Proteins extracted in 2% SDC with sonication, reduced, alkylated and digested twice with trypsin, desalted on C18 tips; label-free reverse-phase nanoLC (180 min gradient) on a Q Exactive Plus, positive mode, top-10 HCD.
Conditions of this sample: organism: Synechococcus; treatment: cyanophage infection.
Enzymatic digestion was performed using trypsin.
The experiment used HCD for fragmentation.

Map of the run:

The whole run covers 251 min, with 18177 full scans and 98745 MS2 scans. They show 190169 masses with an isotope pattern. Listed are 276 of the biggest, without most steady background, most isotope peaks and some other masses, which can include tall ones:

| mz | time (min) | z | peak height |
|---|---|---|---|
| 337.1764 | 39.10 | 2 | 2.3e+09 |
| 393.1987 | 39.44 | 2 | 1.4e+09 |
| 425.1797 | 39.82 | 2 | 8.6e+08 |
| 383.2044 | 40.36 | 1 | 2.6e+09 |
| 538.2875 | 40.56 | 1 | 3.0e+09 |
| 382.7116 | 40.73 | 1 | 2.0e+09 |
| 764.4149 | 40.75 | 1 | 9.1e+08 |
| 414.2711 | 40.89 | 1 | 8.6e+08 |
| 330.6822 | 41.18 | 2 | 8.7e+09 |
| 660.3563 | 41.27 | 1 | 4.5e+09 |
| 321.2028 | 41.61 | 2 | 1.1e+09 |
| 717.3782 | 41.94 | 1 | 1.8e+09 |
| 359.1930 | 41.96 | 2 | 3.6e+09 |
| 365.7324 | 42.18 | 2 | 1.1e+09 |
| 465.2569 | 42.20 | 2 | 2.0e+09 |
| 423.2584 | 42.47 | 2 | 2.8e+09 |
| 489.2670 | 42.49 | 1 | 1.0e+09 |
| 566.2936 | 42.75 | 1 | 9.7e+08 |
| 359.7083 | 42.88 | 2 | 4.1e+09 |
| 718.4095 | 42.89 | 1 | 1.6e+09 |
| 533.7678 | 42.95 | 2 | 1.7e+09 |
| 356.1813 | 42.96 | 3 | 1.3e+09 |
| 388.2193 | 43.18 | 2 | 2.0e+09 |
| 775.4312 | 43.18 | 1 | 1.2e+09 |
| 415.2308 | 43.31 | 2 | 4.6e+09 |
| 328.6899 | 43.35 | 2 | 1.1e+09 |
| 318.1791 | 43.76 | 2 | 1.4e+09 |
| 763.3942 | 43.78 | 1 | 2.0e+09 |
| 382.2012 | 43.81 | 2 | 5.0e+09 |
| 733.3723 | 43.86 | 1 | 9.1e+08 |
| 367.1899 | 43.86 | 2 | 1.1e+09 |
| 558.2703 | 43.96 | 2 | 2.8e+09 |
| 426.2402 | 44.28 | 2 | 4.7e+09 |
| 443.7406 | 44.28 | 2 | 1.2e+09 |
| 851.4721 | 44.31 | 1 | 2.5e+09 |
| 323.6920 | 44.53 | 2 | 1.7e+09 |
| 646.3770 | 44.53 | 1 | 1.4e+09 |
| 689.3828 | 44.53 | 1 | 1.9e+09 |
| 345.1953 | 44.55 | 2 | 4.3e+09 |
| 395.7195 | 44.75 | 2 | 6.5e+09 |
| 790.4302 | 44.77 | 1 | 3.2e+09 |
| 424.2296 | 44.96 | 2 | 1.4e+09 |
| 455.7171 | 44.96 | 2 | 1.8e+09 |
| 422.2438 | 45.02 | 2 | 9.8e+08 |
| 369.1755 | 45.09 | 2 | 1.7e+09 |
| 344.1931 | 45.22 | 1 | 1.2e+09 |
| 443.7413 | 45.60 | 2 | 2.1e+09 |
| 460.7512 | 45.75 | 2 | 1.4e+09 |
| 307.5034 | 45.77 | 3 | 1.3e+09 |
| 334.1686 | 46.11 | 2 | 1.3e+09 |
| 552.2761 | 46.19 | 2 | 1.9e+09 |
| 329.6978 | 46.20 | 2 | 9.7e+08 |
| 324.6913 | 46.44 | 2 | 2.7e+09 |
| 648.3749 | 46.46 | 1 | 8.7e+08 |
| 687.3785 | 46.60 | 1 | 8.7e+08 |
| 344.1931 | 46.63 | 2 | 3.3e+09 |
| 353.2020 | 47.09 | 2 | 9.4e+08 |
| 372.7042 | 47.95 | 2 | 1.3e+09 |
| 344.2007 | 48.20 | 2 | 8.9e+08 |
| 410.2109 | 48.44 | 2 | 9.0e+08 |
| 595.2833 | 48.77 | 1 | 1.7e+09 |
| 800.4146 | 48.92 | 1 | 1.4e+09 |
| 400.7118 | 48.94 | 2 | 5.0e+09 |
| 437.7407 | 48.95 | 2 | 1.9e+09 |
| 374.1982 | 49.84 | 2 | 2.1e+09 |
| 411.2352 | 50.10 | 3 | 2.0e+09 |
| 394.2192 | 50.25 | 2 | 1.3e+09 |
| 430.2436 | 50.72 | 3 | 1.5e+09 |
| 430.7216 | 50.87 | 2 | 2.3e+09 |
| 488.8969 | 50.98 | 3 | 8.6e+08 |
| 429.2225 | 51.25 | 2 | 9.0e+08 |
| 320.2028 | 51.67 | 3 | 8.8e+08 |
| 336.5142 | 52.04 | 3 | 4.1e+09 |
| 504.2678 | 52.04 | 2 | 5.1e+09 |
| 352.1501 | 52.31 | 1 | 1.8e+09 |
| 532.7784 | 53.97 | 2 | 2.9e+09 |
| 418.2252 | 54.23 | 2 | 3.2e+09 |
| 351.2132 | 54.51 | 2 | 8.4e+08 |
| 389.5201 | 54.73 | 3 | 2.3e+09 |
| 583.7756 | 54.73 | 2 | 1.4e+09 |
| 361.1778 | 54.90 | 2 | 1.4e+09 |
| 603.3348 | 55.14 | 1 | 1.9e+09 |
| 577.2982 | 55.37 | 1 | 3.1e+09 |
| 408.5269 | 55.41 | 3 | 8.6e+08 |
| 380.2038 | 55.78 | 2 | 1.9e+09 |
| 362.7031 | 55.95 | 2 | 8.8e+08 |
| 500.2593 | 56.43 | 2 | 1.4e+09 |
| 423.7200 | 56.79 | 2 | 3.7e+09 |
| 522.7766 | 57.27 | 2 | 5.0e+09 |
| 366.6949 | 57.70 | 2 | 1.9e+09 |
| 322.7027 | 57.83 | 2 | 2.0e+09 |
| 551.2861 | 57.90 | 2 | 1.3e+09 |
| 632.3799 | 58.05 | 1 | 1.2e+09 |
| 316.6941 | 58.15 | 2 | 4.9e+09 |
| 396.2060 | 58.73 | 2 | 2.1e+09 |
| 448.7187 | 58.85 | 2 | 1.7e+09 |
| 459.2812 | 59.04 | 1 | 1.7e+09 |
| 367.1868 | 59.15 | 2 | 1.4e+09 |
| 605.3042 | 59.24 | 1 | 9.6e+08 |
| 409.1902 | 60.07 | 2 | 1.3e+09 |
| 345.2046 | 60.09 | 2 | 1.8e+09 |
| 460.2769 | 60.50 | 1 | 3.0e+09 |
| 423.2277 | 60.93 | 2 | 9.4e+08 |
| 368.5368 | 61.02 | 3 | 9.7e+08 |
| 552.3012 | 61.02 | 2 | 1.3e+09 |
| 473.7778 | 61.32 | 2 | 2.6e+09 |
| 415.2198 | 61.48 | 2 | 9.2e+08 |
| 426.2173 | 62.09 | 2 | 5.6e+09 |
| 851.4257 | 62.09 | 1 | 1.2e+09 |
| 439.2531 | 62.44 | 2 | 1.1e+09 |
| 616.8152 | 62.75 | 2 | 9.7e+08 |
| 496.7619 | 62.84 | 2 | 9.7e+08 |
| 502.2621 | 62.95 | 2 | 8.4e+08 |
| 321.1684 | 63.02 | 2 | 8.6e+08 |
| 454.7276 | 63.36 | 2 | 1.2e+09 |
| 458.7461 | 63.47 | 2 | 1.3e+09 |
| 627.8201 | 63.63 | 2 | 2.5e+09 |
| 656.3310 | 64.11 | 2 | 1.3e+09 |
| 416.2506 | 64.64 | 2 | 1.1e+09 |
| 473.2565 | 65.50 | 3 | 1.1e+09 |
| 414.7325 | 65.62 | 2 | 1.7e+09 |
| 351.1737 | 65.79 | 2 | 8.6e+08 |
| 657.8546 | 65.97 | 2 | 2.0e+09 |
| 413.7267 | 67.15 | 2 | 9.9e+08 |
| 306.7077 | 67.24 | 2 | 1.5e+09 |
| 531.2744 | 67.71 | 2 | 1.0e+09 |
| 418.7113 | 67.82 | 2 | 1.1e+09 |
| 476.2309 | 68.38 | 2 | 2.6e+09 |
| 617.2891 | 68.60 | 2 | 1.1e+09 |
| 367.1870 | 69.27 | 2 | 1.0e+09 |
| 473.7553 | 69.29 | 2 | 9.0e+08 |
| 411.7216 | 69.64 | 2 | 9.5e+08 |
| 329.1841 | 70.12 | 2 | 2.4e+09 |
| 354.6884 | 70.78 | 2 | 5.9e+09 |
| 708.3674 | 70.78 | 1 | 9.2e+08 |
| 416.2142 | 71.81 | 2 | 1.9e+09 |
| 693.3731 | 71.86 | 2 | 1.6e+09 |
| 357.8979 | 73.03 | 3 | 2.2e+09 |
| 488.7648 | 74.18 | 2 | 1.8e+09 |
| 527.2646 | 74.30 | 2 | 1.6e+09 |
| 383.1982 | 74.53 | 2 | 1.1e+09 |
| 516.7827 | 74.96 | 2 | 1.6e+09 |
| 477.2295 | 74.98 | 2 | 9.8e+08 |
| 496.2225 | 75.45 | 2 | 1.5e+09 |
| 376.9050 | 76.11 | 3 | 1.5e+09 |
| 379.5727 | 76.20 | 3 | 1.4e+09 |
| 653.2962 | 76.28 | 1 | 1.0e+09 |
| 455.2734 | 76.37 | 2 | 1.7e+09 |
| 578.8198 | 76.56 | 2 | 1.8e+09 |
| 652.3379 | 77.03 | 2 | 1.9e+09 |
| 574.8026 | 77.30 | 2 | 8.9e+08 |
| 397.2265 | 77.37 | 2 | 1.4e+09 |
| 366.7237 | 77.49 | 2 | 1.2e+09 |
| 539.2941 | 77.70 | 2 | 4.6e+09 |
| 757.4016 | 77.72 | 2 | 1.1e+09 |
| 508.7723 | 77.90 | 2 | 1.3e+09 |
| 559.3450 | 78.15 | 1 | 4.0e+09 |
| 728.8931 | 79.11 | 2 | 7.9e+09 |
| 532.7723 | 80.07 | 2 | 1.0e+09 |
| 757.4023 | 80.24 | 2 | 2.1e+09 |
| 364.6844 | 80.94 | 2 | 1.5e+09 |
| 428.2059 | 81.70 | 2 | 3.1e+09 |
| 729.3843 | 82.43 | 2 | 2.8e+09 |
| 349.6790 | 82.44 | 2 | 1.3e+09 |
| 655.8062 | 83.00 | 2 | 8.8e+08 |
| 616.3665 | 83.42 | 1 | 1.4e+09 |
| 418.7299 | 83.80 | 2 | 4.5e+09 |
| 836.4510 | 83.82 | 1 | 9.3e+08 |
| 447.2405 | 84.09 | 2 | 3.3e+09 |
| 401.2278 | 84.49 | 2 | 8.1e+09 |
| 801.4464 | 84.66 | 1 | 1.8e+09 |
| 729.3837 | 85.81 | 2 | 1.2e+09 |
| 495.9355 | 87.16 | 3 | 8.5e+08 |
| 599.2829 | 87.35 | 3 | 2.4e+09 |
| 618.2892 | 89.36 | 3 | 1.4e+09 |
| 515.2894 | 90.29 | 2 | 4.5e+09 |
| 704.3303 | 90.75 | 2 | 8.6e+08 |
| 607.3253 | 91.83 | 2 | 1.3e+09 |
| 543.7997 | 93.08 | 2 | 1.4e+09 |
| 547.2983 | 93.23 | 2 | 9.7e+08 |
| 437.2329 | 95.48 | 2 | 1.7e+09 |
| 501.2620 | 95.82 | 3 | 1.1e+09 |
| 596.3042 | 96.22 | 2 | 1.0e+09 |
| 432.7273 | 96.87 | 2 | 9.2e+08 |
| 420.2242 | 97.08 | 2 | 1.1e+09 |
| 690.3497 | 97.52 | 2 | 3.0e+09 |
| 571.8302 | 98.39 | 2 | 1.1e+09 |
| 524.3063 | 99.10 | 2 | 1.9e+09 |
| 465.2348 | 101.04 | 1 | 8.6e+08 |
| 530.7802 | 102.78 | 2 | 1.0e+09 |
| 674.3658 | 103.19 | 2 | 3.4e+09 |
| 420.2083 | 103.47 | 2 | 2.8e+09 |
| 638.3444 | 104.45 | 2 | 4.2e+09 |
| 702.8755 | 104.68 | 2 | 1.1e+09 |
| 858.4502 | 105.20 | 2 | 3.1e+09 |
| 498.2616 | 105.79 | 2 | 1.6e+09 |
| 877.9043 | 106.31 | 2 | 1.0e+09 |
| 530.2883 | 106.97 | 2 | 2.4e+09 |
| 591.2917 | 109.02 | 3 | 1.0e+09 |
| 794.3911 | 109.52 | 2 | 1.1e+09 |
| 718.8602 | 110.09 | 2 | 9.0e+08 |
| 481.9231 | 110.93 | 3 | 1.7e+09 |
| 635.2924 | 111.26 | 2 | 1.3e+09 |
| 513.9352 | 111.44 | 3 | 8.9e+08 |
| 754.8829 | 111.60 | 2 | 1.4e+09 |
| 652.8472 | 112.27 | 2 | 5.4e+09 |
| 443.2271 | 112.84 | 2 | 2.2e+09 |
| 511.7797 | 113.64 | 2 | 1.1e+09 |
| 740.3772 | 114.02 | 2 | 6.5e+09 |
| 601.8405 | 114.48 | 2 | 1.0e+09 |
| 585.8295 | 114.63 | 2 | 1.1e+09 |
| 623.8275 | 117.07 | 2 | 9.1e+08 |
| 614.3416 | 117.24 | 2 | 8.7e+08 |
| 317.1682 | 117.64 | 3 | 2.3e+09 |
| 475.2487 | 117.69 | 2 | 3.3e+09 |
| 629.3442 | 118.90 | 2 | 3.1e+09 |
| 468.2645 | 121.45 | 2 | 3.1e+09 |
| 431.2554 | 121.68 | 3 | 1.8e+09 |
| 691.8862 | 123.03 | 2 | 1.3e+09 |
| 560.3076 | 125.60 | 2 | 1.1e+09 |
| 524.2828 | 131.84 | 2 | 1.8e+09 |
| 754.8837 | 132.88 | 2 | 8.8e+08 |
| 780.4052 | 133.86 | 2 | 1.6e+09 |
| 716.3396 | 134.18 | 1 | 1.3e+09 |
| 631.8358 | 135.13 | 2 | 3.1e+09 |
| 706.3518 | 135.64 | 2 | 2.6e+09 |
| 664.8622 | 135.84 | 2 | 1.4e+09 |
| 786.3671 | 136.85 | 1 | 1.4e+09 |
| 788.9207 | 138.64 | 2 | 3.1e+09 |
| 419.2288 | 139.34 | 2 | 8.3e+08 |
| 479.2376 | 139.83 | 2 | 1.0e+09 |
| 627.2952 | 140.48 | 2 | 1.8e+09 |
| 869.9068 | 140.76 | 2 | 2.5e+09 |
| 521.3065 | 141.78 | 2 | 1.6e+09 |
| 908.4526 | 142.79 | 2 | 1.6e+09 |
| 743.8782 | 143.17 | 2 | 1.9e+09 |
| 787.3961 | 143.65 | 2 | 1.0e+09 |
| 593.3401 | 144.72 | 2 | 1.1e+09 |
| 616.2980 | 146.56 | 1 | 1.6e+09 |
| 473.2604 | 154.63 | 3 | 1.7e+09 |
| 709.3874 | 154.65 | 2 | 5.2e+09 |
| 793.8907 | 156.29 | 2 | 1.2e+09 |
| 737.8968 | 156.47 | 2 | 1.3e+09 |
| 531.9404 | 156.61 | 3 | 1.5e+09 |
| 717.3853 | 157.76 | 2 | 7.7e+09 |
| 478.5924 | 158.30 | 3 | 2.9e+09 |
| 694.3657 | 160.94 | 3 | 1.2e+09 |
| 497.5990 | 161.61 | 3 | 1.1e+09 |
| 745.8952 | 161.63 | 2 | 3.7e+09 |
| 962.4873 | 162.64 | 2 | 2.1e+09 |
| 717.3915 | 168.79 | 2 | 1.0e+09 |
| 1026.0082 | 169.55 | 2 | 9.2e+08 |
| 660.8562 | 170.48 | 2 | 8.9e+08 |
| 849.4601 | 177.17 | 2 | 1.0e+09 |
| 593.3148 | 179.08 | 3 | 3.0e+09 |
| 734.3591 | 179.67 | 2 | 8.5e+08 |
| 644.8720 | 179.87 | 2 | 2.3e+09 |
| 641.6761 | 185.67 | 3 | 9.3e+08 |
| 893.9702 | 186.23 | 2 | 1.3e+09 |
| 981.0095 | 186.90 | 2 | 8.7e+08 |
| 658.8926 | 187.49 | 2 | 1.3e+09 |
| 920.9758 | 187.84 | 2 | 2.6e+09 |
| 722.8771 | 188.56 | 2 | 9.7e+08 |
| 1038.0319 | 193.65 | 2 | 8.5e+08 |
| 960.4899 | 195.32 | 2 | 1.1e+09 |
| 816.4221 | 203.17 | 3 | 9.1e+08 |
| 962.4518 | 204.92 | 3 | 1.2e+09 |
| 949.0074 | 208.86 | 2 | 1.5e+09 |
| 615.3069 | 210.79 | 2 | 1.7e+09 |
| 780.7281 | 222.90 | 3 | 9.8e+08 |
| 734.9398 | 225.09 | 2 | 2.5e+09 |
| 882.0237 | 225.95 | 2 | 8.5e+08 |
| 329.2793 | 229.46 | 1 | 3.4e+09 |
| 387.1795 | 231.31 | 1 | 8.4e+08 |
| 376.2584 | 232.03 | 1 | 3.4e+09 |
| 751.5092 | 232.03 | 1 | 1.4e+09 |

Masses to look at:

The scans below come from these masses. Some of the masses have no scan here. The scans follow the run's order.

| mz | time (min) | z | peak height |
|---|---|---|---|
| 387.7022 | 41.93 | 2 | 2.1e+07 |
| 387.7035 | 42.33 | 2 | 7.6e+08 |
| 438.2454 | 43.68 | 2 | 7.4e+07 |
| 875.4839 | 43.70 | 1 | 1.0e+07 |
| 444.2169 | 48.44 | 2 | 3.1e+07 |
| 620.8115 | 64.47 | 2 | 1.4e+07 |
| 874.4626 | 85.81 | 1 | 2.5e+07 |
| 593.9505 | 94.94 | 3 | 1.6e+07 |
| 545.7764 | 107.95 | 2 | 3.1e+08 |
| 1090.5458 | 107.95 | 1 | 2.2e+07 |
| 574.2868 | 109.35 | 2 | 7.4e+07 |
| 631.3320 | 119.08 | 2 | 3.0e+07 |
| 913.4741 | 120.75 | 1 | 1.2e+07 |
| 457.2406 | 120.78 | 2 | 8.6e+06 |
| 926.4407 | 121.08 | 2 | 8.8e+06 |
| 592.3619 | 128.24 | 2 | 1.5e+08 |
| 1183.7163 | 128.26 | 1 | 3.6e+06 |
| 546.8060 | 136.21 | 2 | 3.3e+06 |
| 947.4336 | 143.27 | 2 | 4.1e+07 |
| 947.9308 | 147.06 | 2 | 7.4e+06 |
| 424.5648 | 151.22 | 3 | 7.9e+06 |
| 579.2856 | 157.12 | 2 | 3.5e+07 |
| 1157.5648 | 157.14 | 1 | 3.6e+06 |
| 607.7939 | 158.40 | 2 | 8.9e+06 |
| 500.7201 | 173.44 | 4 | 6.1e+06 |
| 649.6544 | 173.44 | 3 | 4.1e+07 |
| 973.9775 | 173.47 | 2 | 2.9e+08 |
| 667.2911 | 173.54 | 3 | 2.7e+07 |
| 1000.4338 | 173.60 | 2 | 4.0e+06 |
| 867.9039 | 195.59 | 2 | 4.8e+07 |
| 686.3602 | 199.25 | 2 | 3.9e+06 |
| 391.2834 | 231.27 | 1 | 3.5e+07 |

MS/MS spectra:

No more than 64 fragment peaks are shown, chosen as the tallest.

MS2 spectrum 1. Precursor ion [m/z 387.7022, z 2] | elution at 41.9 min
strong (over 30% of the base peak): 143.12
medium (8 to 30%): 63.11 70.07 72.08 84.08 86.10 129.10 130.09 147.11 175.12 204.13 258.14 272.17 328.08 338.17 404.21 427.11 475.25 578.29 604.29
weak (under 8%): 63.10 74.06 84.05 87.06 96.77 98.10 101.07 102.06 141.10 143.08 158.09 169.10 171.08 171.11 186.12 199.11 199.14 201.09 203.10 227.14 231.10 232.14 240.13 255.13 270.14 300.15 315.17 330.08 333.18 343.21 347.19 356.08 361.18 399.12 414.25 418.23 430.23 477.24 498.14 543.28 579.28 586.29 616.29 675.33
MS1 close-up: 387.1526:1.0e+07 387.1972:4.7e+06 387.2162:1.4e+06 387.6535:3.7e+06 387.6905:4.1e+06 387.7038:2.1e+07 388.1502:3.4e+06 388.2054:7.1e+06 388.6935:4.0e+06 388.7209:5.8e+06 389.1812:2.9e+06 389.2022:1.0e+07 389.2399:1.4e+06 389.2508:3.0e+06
Rank 1: [+57.0215]-ELAADAK
Conf.: 0.70
Annotation: {"imm. E-18": 84.05, "imm. K-17": 84.08, "imm. L/I": 86.10, "imm. E": 102.06, "y1-18": 129.10, "y1-17": 130.09, "y1": 147.11, "b2": 300.15, "y3-18": 315.17, "y3": 333.18, "y4": 404.21, "y5": 475.25}

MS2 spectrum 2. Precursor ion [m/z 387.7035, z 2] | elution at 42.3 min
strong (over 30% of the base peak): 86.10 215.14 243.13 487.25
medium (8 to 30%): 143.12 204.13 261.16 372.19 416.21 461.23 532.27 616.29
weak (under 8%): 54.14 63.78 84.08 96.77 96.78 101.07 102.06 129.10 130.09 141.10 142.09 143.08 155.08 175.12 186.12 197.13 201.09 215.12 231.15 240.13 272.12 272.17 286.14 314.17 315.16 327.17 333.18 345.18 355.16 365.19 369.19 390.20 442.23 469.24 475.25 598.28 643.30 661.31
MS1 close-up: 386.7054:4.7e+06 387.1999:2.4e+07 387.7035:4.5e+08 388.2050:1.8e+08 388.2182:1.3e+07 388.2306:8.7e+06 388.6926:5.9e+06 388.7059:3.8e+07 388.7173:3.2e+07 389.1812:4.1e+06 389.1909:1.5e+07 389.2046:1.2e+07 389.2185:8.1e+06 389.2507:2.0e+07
Rank 1: no peptide assigned

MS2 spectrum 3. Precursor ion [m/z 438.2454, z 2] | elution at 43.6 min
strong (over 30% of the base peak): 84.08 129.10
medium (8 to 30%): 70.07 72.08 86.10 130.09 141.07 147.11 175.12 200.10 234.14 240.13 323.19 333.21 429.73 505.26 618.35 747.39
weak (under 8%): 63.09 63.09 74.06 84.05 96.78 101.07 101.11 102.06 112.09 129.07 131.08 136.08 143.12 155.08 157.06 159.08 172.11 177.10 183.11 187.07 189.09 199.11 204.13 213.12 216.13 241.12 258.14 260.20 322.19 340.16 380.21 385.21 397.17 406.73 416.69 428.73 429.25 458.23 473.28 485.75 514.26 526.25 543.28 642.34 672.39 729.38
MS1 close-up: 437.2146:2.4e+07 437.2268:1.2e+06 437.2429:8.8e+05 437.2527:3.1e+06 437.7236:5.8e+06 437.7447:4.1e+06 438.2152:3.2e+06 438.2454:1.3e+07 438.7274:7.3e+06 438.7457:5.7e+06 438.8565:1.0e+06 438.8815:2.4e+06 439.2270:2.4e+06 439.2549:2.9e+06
Rank 1: KELGDVSK
Conf.: 0.99
Annotation: {"imm. V": 72.08, "imm. E-18": 84.05, "imm. K-17": 84.08, "imm. L/I": 86.10, "a1": 101.11, "imm. E": 102.06, "y1-18": 129.10, "y1-17": 130.09, "y1": 147.11, "y2-18": 216.13, "y2": 234.14, "b2-18": 240.13, "b2-17": 241.12, "b2": 258.14, "y3": 333.21, "int. LGDV": 385.21, "p-17^2+": 429.73, "y5": 505.26, "b5-17": 526.25, "b5": 543.28, "y6": 618.35, "b6": 642.34, "b7": 729.38, "y7": 747.39}

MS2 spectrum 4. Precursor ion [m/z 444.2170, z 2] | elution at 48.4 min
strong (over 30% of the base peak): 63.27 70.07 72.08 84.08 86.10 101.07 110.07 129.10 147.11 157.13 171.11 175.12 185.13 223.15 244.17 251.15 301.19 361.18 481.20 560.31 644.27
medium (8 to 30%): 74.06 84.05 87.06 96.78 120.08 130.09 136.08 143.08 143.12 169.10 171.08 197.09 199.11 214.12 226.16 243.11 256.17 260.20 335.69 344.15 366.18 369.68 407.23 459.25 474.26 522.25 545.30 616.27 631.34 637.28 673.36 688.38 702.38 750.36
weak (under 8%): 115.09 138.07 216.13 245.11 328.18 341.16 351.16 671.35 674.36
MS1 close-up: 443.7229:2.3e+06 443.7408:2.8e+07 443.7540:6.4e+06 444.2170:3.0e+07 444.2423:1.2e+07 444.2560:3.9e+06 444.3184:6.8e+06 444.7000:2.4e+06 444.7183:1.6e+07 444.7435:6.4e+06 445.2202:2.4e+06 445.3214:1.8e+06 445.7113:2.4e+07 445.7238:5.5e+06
Rank 1: HIDDYPK
Conf.: 0.99
Annotation: {"imm. P": 70.07, "imm. K-17": 84.08, "imm. L/I": 86.10, "imm. H": 110.07, "y1-18": 129.10, "y1-17": 130.09, "imm. Y": 136.08, "y1": 147.11, "a2": 223.15, "y2-18": 226.16, "y2": 244.17, "b2": 251.15, "int. IDD": 344.15, "b3": 366.18, "y3": 407.23, "b4": 481.20, "y4": 522.25, "a5": 616.27, "y5": 637.28, "b5": 644.27, "y6": 750.36}

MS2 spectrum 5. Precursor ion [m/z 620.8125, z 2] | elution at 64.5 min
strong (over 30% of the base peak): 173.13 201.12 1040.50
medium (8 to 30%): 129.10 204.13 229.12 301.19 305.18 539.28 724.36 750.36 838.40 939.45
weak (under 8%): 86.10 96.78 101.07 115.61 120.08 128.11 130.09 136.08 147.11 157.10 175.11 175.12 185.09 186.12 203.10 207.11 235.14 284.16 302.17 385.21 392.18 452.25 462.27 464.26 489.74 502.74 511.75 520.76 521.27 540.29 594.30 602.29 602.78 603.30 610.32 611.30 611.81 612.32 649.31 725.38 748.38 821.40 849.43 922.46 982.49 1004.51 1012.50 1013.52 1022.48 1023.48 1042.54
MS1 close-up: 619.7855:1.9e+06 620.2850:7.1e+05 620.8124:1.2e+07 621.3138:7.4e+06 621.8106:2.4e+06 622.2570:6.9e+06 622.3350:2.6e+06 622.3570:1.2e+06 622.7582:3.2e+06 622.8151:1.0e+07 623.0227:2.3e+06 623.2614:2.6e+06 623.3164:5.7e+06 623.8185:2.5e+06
Rank 1: TVTTNNASFTGK
Conf.: 0.99
Annotation: {"imm. F": 120.08, "y1-18": 129.10, "y1-17": 130.09, "y1": 147.11, "a2": 173.13, "int. TT-28": 175.11, "int. TT-18": 185.09, "y2-18": 186.12, "b2": 201.12, "int. TT": 203.10, "y2": 204.13, "b3-18": 284.16, "b3": 302.17, "y3": 305.18, "b4-18": 385.21, "y4": 452.25, "y10-18^2+": 511.75, "y5-18": 521.27, "y5": 539.28, "y6": 610.32, "p-18^2+": 611.81, "y7": 724.36, "y8": 838.40, "y9": 939.45, "y10-18": 1022.48, "y10-18 isotope": 1023.48, "y10": 1040.50}

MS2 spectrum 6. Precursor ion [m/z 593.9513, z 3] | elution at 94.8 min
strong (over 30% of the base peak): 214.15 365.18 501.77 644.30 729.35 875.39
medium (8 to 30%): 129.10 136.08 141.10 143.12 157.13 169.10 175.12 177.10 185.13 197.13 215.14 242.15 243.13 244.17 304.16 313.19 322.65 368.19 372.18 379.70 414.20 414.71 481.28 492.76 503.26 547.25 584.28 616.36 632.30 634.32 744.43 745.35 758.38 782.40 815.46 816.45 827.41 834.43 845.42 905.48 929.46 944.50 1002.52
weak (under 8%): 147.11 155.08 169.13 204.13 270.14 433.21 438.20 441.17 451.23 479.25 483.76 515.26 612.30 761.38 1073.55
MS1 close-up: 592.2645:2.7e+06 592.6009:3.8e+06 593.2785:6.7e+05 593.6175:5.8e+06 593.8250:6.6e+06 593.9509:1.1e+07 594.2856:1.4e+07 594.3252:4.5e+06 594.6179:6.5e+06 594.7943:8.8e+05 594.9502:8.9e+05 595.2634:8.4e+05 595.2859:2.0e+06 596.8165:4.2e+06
Rank 1: AWVEVYPTAIEAN[+0.9840]C[+57.0215]R
Conf.: 0.15
Other contenders: PVC[+57.0215]GKC[+57.0215]GDC[+57.0215]MRALVR picked at isotope +1 - 0.10
Annotation (best match): {"imm. Y": 136.08, "y1": 175.12, "b7-18": 827.41, "b7": 845.42}

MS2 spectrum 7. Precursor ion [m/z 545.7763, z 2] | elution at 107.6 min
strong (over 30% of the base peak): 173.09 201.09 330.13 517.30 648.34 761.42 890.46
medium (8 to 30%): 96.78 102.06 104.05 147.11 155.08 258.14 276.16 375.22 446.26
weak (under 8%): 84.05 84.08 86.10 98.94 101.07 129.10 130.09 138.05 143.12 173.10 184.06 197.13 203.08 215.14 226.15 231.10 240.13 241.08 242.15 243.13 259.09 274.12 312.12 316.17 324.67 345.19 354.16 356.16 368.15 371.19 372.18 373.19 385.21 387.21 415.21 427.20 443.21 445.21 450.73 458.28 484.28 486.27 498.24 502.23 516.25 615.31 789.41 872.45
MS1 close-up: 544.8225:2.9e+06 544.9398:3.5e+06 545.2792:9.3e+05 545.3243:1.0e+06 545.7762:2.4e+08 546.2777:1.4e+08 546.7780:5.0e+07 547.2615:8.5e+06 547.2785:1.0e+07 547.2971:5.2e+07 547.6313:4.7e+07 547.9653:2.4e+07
Rank 1: AEELMAAVEK
Conf.: 0.99
Annotation: {"imm. E-18": 84.05, "imm. K-17": 84.08, "imm. L/I": 86.10, "imm. E": 102.06, "imm. M": 104.05, "y1-18": 129.10, "y1-17": 130.09, "y1": 147.11, "a2": 173.09, "b2": 201.09, "int. MA": 203.08, "int. EL-28": 215.14, "int. EE-28": 231.10, "int. EE-18": 241.08, "int. AAV": 242.15, "int. EL": 243.13, "y2-18": 258.14, "int. EE": 259.09, "int. MAA": 274.12, "y2": 276.16, "b3-18": 312.12, "int. LMA": 316.17, "y6^2+": 324.67, "b3": 330.13, "int. EEL-18": 354.16, "int. AAVE": 371.19, "int. EEL": 372.18, "int. MAAV": 373.19, "y3": 375.22, "int. LMAA": 387.21, "b4": 443.21, "int. ELMA": 445.21, "y4": 446.26, "y5": 517.30, "y6": 648.34, "y7": 761.42, "y8-18": 872.45, "y8": 890.46}

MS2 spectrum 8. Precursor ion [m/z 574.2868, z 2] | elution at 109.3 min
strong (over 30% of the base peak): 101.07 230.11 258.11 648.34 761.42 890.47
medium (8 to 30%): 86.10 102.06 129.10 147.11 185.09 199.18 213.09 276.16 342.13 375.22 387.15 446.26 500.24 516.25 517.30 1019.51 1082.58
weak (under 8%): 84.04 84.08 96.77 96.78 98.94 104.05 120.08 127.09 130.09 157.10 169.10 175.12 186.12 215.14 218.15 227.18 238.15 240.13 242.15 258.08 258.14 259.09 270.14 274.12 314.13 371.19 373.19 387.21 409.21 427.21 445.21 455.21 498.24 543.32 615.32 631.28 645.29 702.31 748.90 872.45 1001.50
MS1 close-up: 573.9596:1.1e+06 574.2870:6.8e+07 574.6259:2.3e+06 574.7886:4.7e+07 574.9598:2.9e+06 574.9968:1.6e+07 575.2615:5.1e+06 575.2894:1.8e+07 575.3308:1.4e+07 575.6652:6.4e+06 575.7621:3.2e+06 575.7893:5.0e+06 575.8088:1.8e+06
Compared with scan 7, the neutral mass is about 57.02 Da heavier. Recurring here: that scan's y1, y2, y3, y4, y5, y6, y7 and y8. Shifted by that mass: scan 7's b2 to 258.11, b3 to 387.15, b4 to 500.24.
Rank 1: [+57.0215]-AEELMAAVEK
Conf.: 0.80
Annotation: {"imm. E-18": 84.04, "imm. K-17": 84.08, "imm. L/I": 86.10, "a1": 101.07, "imm. E": 102.06, "imm. M": 104.05, "y1-18": 129.10, "y1-17": 130.09, "y1": 147.11, "a2": 230.11, "int. AAV": 242.15, "b2": 258.11, "y2-18": 258.14, "int. EE": 259.09, "int. MAA": 274.12, "y2": 276.16, "int. AAVE": 371.19, "y3": 375.22, "b3": 387.15, "int. LMAA": 387.21, "int. ELMA": 445.21, "y4": 446.26, "b4": 500.24, "y5": 517.30, "b5": 631.28, "y6": 648.34, "b6": 702.31, "y7": 761.42, "y8-18": 872.45, "y8": 890.47, "y9-18": 1001.50, "y9": 1019.51}

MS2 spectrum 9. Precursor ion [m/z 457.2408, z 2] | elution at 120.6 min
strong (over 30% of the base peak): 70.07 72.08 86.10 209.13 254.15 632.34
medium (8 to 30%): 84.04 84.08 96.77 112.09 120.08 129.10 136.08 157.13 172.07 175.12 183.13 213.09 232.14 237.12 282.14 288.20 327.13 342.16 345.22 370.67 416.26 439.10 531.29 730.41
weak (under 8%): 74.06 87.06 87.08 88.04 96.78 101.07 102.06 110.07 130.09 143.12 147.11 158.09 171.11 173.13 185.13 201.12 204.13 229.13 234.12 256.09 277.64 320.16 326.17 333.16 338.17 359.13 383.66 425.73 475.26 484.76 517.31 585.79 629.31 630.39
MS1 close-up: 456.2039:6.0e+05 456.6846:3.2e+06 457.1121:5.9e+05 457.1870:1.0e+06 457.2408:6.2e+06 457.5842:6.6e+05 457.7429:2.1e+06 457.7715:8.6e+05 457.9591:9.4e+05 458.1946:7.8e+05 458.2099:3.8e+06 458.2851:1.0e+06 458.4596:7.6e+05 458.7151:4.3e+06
Rank 1: VEPGDQIR
Conf.: 0.90
Annotation: {"imm. P": 70.07, "imm. V": 72.08, "imm. E-18": 84.04, "imm. L/I": 86.10, "imm. D": 88.04, "imm. Q": 101.07, "imm. E": 102.06, "imm. R-17": 112.09, "y1-17": 158.09, "y1": 175.12, "a2": 201.12, "y2": 288.20, "b3": 326.17, "y3": 416.26, "y4": 531.29}

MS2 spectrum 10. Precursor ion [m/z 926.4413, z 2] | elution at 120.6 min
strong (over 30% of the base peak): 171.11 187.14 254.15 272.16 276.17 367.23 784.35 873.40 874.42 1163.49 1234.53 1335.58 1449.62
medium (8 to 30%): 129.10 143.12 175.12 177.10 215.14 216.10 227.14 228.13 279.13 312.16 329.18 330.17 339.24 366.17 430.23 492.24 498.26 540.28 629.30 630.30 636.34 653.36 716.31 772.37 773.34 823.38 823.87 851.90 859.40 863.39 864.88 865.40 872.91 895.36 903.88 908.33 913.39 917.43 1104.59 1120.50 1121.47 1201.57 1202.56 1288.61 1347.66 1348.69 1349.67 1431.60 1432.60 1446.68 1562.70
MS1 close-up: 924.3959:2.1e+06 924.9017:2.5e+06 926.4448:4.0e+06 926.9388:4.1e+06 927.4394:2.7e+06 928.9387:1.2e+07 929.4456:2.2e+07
Rank 1: unknown

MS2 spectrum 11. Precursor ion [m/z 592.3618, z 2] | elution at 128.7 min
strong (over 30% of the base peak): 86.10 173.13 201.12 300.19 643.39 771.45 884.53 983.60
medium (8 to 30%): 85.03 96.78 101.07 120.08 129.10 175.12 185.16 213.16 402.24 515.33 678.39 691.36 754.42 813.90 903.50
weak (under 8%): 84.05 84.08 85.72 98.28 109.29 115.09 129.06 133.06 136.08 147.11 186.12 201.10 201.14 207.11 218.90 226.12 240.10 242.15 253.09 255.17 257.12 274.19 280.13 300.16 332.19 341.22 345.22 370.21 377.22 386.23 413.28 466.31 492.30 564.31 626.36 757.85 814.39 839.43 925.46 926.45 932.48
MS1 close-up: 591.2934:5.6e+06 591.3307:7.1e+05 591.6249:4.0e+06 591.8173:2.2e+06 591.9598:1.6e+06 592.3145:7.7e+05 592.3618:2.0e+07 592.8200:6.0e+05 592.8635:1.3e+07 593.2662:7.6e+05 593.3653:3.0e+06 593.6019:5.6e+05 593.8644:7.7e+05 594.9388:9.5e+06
Rank 1: TVVIQQLGAVR
Conf.: 0.99
Annotation: {"imm. Q-17": 84.05, "imm. L/I": 86.10, "imm. Q": 101.07, "a2": 173.13, "y1": 175.12, "int. VI-28": 185.16, "b2": 201.12, "int. VI": 213.16, "int. IQ": 242.15, "int. QQ": 257.12, "y2": 274.19, "b3": 300.19, "int. VIQ": 341.22, "y3": 345.22, "int. IQQ": 370.21, "y7^2+": 386.23, "y4": 402.24, "b4": 413.28, "y9^2+": 492.30, "y5": 515.33, "y6-17": 626.36, "y6": 643.39, "y7-17": 754.42, "y7": 771.45, "y8": 884.53, "y9": 983.60}

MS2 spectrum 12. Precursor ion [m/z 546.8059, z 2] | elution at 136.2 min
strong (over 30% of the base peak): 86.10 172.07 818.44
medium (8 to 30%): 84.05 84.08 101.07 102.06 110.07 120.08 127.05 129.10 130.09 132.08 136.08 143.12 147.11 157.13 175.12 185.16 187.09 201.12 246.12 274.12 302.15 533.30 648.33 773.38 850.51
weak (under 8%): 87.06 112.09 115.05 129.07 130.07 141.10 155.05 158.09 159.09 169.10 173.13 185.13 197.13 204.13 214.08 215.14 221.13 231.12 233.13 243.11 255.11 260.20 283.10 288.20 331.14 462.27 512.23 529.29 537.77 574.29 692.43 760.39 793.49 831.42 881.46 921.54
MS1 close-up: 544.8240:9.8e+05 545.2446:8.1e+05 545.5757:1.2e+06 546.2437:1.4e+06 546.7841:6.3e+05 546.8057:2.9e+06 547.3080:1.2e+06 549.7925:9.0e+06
Rank 1: GNAGTTFALLK
Conf.: 0.99
Annotation: {"imm. K-17": 84.08, "imm. L/I": 86.10, "imm. N": 87.06, "imm. F": 120.08, "y1-18": 129.10, "y1-17": 130.09, "y1": 147.11, "b2-17": 155.05, "b2": 172.07, "b3": 243.11, "y2": 260.20, "b4-17": 283.10, "y6": 692.43, "y7": 793.49, "y8": 850.51, "y9": 921.54}

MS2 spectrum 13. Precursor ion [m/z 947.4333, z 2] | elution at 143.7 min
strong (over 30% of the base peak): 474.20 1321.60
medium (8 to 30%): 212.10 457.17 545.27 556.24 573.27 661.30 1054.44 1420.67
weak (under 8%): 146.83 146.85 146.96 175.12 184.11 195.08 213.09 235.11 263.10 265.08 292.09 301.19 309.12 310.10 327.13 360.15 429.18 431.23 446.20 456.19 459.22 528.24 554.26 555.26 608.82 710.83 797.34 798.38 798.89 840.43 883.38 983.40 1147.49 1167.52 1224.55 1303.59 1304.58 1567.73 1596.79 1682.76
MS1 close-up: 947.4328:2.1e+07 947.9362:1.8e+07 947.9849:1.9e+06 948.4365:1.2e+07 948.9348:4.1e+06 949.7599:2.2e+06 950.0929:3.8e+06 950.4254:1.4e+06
Rank 1: NPDFVPGIAGENETYDR
Conf.: 0.99
Annotation: {"y1": 175.12, "a2": 184.11, "b2-17": 195.08, "b2": 212.10, "int. PD": 213.09, "int. DF-28": 235.11, "int. DF": 263.10, "b3-18": 309.12, "b3-17": 310.10, "b3": 327.13, "int. PDF": 360.15, "a4": 446.20, "b4-18": 456.19, "b4-17": 457.17, "int. PDFV": 459.22, "b4": 474.20, "a5": 545.27, "y4": 554.26, "b5-18": 555.26, "b5-17": 556.24, "b5": 573.27, "y12^2+": 661.30, "y13^2+": 710.83, "y6": 797.34, "b8": 840.43, "y8": 983.40, "y9": 1054.44, "y10": 1167.52, "y11": 1224.55, "y12-18": 1303.59, "y12-17": 1304.58, "y12": 1321.60, "y13": 1420.67, "y14": 1567.73, "y15": 1682.76}

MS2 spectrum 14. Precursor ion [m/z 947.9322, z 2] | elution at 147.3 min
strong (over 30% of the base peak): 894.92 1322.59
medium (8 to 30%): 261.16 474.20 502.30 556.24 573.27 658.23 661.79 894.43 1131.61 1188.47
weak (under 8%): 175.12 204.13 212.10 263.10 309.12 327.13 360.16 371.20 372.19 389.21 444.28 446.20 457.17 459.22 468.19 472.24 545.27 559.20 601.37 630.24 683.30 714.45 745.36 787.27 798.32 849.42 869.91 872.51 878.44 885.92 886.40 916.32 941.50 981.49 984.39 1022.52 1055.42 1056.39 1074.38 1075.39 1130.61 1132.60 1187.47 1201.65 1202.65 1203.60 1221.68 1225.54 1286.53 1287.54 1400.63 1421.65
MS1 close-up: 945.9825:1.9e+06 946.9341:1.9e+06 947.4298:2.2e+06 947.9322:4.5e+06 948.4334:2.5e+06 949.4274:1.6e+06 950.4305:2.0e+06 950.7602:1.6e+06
Compared with scan 13, the neutral mass is about 1.00 Da heavier. Shared peaks include scan 13's b2, b3, b4, b5 and y1. Shifted by that mass: that scan's y6 to 798.32, y8 to 984.39, y9 to 1055.42, y11 to 1225.54, y12 to 1322.59.
Rank 1: NPDFVPGIAGEN[+0.9840]ETYDR
Conf.: 0.90
Annotation: {"y1": 175.12, "b2": 212.10, "b3-18": 309.12, "b3": 327.13, "int. PDF": 360.16, "a4": 446.20, "b4-17": 457.17, "int. PDFV": 459.22, "b4": 474.20, "a5": 545.27, "b5-17": 556.24, "b5": 573.27, "y12^2+": 661.79, "y5": 683.30, "y6": 798.32, "b9-17": 894.43, "y8": 984.39, "y9": 1055.42, "y11": 1225.54, "y12": 1322.59, "y13": 1421.65}

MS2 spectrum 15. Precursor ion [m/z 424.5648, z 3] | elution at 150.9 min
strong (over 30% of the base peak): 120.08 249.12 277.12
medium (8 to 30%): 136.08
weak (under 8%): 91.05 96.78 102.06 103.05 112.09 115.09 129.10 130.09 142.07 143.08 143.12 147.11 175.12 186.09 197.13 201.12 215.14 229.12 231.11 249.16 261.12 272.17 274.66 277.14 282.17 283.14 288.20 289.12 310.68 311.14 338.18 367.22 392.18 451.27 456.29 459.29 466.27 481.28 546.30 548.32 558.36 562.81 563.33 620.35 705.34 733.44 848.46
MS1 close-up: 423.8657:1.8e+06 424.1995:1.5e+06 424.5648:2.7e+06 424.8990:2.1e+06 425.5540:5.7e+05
Rank 1: FYLDLGPYRK
Conf.: 0.99
Annotation: {"imm. R-17": 112.09, "imm. F": 120.08, "y1-18": 129.10, "y1-17": 130.09, "imm. Y": 136.08, "y1": 147.11, "y4^2+": 282.17, "a2": 283.14, "y5^2+": 310.68, "b2": 311.14, "y6^2+": 367.22, "int. YLD": 392.18, "y3": 466.27, "y8^2+": 481.28, "y4-17": 546.30, "y9^2+": 562.81, "y4": 563.33, "y5": 620.35, "y6": 733.44, "y7": 848.46}

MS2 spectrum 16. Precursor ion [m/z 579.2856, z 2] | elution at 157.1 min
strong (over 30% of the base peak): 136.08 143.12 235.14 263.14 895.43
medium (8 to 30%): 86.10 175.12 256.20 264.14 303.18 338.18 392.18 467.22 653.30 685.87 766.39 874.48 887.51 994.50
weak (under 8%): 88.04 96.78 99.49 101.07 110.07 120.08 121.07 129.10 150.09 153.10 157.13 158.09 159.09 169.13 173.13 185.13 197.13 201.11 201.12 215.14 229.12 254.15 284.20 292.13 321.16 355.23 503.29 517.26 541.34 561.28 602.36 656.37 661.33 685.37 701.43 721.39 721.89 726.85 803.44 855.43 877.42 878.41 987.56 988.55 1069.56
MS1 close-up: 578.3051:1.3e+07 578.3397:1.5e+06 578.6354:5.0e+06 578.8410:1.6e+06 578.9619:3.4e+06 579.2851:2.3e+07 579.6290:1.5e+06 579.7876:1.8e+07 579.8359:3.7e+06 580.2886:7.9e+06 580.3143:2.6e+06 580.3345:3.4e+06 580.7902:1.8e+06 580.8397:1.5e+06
Rank 1: YVELWEYR
Conf.: 0.99
Annotation: {"imm. L/I": 86.10, "imm. Y": 136.08, "y1-17": 158.09, "imm. W": 159.09, "y1": 175.12, "int. VE-28": 201.12, "int. VE": 229.12, "a2": 235.14, "b2": 263.14, "y2-17": 321.16, "y2": 338.18, "b3": 392.18, "y3": 467.22, "y4": 653.30, "y5": 766.39, "y6-18": 877.42, "y6": 895.43, "y7": 994.50}

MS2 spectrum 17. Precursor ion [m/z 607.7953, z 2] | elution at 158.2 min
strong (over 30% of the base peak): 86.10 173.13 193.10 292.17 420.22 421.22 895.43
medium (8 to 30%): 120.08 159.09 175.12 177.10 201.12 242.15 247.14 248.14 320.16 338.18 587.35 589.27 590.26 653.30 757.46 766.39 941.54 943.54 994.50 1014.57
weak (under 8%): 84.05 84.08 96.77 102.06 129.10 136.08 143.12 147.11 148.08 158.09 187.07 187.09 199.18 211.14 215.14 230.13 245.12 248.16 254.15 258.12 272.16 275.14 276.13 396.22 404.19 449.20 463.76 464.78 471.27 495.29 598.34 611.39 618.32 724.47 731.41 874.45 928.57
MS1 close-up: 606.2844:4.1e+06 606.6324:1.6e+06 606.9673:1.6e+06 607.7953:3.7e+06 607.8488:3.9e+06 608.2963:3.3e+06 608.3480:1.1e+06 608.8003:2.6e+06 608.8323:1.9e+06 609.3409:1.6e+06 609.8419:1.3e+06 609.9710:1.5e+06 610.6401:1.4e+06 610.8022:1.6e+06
Relative to scan 16, the neutral mass is about 57.02 Da heavier. Recurring here: scan 16's y1, y2, y4, y5, y6 and y7. Moved by the same mass: that scan's b2 to 320.16, b3 to 449.20.
Rank 1: [+57.0215]-YVELWEYR
Conf.: 0.85
Annotation: {"imm. E-18": 84.05, "imm. L/I": 86.10, "imm. E": 102.06, "imm. Y": 136.08, "y1-17": 158.09, "imm. W": 159.09, "y1": 175.12, "a1": 193.10, "a2": 292.17, "b2": 320.16, "y2": 338.18, "b3": 449.20, "y4": 653.30, "y5": 766.39, "y6": 895.43, "y7": 994.50}

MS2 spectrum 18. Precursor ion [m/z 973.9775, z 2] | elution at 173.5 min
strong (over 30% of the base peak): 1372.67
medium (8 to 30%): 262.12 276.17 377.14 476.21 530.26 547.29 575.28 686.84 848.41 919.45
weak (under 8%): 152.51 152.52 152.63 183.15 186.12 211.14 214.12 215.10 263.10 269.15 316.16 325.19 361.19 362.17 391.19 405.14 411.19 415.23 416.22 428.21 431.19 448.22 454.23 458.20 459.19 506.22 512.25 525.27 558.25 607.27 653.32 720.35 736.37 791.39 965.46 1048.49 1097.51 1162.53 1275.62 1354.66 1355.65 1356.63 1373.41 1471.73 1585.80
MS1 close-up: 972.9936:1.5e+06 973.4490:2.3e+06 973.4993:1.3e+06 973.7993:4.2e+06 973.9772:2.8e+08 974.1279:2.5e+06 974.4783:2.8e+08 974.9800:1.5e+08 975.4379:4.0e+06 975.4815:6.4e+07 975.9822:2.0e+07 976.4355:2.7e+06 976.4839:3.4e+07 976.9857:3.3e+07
Rank 1: VDFNVPLNEAGAITDDTR
Conf.: 0.99
Annotation: {"int. PL-28": 183.15, "int. NV-28": 186.12, "int. PL": 211.14, "int. NV": 214.12, "b2": 215.10, "int. FN": 262.12, "int. DF": 263.10, "y2": 276.17, "int. PLN": 325.19, "int. FNV": 361.19, "b3": 362.17, "int. DFN": 377.14, "y3": 391.19, "int. LNEA": 428.21, "a4": 448.22, "int. PLNE": 454.23, "b4-18": 458.20, "b4-17": 459.19, "b4": 476.21, "y4": 506.22, "a5": 547.29, "b5-17": 558.25, "b5": 575.28, "y5": 607.27, "y13^2+": 686.84, "y6": 720.35, "y14^2+": 736.37, "y7": 791.39, "y8": 848.41, "y9": 919.45, "p-17^2+": 965.46, "y10": 1048.49, "y11": 1162.53, "y12": 1275.62, "y13-18": 1354.66, "y13-17": 1355.65, "y13": 1372.67, "y14": 1471.73}

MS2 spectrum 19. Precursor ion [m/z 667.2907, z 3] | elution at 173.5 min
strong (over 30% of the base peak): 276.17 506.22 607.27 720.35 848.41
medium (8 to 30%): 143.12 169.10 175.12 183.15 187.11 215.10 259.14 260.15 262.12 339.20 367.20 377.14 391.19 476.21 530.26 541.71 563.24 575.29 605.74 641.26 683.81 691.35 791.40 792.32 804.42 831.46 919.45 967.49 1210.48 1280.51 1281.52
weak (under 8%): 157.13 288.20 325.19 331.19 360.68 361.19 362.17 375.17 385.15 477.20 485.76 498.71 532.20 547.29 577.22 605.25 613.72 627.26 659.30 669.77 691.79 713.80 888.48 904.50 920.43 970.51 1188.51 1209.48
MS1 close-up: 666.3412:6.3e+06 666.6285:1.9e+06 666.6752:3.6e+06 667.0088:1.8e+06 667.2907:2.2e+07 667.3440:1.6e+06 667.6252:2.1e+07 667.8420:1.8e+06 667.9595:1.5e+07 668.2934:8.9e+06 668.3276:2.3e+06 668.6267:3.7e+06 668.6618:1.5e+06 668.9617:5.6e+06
Compared with scan 18, this peptide measures about 52.91 Da heavier. The peaks in common include scan 18's y2, y3, y4, y5, y6, y7, y8 and y9.
Rank 1: VDFNVPLNEAGAITDDTR + an iron(III) ion in place of three protons (+52.911 Da) (site open)
Conf.: 0.90
Annotation: {"y1": 175.12, "a2": 187.11, "b2": 215.10, "y2-17": 259.14, "int. FN": 262.12, "y2": 276.17, "int. PLN": 325.19, "y6^2+": 360.68, "int. FNV": 361.19, "b3": 362.17, "int. DFN": 377.14, "y3": 391.19, "b4": 476.21, "y4": 506.22, "a5": 547.29, "b5": 575.29, "y5": 607.27, "y6": 720.35, "y7": 791.40, "y8": 848.41, "y9": 919.45, "b11": 1209.48, "b12": 1280.51}

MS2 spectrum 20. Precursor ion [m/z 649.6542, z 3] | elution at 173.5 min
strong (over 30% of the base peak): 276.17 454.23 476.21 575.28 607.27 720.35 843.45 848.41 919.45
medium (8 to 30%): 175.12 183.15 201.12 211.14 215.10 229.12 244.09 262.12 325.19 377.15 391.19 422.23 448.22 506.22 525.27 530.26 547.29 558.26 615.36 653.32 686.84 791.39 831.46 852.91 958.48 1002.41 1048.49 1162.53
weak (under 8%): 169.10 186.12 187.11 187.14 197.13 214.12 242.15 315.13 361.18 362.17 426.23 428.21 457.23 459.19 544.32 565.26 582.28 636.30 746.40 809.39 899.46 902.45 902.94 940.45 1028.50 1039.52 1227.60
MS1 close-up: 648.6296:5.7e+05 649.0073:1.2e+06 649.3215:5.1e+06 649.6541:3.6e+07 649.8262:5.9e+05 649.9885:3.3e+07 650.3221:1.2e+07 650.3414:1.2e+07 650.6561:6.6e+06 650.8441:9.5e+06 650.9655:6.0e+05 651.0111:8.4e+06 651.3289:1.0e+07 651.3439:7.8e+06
Same neutral mass as scan 18, at another charge and at about the same time. Shared peaks include scan 18's y5, y6, y7, y8, y9, y10, y11 and y13^2+.
Rank 1: VDFNVPLNEAGAITDDTR
Conf.: 0.99
Annotation: {"y1": 175.12, "int. PL-28": 183.15, "int. NV-28": 186.12, "a2": 187.11, "int. VP": 197.13, "int. PL": 211.14, "int. NV": 214.12, "b2": 215.10, "int. GAI": 242.15, "int. NE": 244.09, "int. FN": 262.12, "y2": 276.17, "int. NEA": 315.13, "int. PLN": 325.19, "int. FNV": 361.18, "b3": 362.17, "int. DFN": 377.15, "y3": 391.19, "int. LNEA": 428.21, "a4": 448.22, "int. PLNE": 454.23, "b4-17": 459.19, "b4": 476.21, "y4": 506.22, "int. PLNEA": 525.27, "a5": 547.29, "b5-17": 558.26, "b5": 575.28, "int. PLNEAG": 582.28, "y5": 607.27, "y13^2+": 686.84, "y6": 720.35, "y7": 791.39, "y8": 848.41, "b8": 899.46, "y9": 919.45, "b9": 1028.50, "y10": 1048.49, "y11": 1162.53, "b12": 1227.60}

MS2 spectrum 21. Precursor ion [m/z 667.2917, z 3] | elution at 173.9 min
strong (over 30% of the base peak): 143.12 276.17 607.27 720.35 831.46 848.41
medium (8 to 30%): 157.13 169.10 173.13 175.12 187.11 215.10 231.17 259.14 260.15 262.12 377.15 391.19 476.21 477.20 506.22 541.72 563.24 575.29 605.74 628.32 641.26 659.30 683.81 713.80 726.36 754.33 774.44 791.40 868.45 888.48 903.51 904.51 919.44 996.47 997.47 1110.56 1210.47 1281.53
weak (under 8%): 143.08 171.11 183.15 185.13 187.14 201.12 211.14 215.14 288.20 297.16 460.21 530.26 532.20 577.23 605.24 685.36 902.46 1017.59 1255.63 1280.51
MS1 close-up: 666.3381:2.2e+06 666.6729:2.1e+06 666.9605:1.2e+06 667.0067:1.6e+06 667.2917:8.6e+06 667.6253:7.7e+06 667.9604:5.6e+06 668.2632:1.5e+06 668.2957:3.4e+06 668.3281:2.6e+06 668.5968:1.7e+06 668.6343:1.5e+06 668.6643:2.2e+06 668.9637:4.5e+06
The same precursor as scan 19 and at about the same time. The peaks in common include scan 19's y1, y2, y3, y4, y5, y6, y8 and y9.
Rank 1: VDFNVPLNEAGAITDDTR, carrying an iron(III) ion in place of three protons (+52.911 Da) at an undetermined site
Conf.: 0.90
Annotation: {"int. AI-28": 157.13, "y1": 175.12, "int. PL-28": 183.15, "int. AI": 185.13, "a2": 187.11, "int. PL": 211.14, "b2": 215.10, "y2-17": 259.14, "int. FN": 262.12, "y2": 276.17, "int. DFN": 377.15, "y3": 391.19, "b4": 476.21, "y4": 506.22, "b5": 575.29, "y5": 607.27, "y6": 720.35, "y8": 848.41, "y9": 919.44, "b12": 1280.51, "b12 isotope": 1281.53}

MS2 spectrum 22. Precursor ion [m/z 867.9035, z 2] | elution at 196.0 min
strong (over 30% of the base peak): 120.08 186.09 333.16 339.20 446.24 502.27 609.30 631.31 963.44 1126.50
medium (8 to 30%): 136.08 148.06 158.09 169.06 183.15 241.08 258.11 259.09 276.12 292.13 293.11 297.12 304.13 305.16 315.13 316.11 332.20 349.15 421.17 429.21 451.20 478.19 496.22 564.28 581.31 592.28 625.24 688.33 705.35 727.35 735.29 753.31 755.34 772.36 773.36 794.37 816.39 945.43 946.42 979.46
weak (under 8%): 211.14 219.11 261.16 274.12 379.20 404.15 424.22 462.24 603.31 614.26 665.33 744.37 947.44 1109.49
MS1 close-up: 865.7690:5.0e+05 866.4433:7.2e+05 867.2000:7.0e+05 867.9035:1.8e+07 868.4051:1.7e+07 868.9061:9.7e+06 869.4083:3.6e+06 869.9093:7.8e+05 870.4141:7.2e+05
Rank 1: NAFLYYPIQYEGQE
Conf.: 0.99
Annotation: {"imm. F": 120.08, "imm. Y": 136.08, "y1": 148.06, "a2": 158.09, "b2-17": 169.06, "int. PI-28": 183.15, "b2": 186.09, "int. PI": 211.14, "int. AF": 219.11, "y2-18": 258.11, "y2-17": 259.09, "int. FL": 261.16, "y2": 276.12, "int. QY": 292.13, "int. YE": 293.11, "a3": 305.16, "y3-18": 315.13, "y3-17": 316.11, "int. AFL": 332.20, "b3": 333.16, "int. PIQ": 339.20, "int. QYE": 421.17, "int. FLY": 424.22, "b4-17": 429.21, "b4": 446.24, "int. QYEG": 478.19, "int. YPIQ": 502.27, "a5": 581.31, "b5-17": 592.28, "b5": 609.30, "y5": 625.24, "int. PIQYE": 631.31, "int. PIQYEG": 688.33, "y6-18": 735.29, "a6": 744.37, "y6": 753.31, "b6-17": 755.34, "b6": 772.36, "y8-18": 945.43, "y8-17": 946.42, "y8": 963.44, "y9-17": 1109.49, "y9": 1126.50}

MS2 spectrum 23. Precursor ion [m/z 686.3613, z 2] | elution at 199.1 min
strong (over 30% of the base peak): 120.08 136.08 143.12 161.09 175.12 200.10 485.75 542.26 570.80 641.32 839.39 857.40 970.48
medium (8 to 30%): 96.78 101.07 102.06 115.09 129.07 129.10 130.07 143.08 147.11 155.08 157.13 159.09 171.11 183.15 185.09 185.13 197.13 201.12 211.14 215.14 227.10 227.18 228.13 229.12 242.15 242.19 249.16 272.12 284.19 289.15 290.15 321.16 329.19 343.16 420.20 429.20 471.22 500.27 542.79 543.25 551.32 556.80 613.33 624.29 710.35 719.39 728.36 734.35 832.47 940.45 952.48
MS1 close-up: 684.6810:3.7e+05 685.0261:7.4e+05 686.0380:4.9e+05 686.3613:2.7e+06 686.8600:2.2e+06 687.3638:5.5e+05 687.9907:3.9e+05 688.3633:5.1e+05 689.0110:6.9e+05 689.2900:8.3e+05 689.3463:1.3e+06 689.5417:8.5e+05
Rank 1: [+57.0215]-LGDQAVSELLGAAA
Conf.: 0.80
Annotation: {"imm. Q": 101.07, "imm. E": 102.06, "int. GA": 129.07, "y2-18": 143.08, "a1": 143.12, "y2": 161.09, "b1": 171.11, "int. QA": 200.10, "int. LL": 227.18, "b2": 228.13, "int. LGA": 242.15, "int. LLG": 284.19, "y4": 289.15, "b3": 343.16, "b4": 471.22, "b5": 542.26, "a6": 613.33, "b6-17": 624.29, "b6": 641.32, "b7-18": 710.35, "b7": 728.36, "b8-18": 839.39, "b8": 857.40, "b9-18": 952.48, "b9": 970.48}

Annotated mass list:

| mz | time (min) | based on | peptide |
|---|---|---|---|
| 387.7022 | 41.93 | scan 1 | [+57.0215]-ELAADAK (uncertain) |
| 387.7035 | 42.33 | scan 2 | not assigned |
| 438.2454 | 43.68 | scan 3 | KELGDVSK |
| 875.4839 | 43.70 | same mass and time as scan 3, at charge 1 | KELGDVSK |
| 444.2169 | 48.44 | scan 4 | HIDDYPK |
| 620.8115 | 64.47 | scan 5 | TVTTNNASFTGK |
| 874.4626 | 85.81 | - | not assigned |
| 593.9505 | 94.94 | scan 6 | AWVEVYPTAIEAN[+0.9840]C[+57.0215]R (only a guess) |
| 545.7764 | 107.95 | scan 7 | AEELMAAVEK |
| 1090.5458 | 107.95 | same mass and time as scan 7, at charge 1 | AEELMAAVEK |
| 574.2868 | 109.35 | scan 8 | [+57.0215]-AEELMAAVEK (uncertain) |
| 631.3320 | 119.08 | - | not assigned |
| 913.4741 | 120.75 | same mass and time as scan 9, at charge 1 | VEPGDQIR |
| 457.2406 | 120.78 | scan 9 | VEPGDQIR |
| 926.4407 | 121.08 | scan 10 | not assigned |
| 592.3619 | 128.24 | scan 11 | TVVIQQLGAVR |
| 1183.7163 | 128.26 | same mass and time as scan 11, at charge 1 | TVVIQQLGAVR |
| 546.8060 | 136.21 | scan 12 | GNAGTTFALLK |
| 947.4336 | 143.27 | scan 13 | NPDFVPGIAGENETYDR |
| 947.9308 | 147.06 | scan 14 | NPDFVPGIAGEN[+0.9840]ETYDR |
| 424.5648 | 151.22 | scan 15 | FYLDLGPYRK |
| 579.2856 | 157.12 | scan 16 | YVELWEYR |
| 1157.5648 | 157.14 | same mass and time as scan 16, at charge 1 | YVELWEYR |
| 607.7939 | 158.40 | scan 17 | [+57.0215]-YVELWEYR |
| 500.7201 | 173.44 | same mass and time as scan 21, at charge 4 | VDFNVPLNEAGAITDDTR with an iron(III) ion in place of three protons (+52.911 Da); the site is not settled |
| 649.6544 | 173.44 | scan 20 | VDFNVPLNEAGAITDDTR |
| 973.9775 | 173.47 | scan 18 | VDFNVPLNEAGAITDDTR |
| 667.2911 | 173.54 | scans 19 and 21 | VDFNVPLNEAGAITDDTR with an iron(III) ion in place of three protons (+52.911 Da) (unlocalised) |
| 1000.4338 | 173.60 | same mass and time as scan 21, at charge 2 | VDFNVPLNEAGAITDDTR and an iron(III) ion in place of three protons (+52.911 Da), position not fixed by the fragments |
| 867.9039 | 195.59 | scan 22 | NAFLYYPIQYEGQE |
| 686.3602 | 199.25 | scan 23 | [+57.0215]-LGDQAVSELLGAAA (uncertain) |
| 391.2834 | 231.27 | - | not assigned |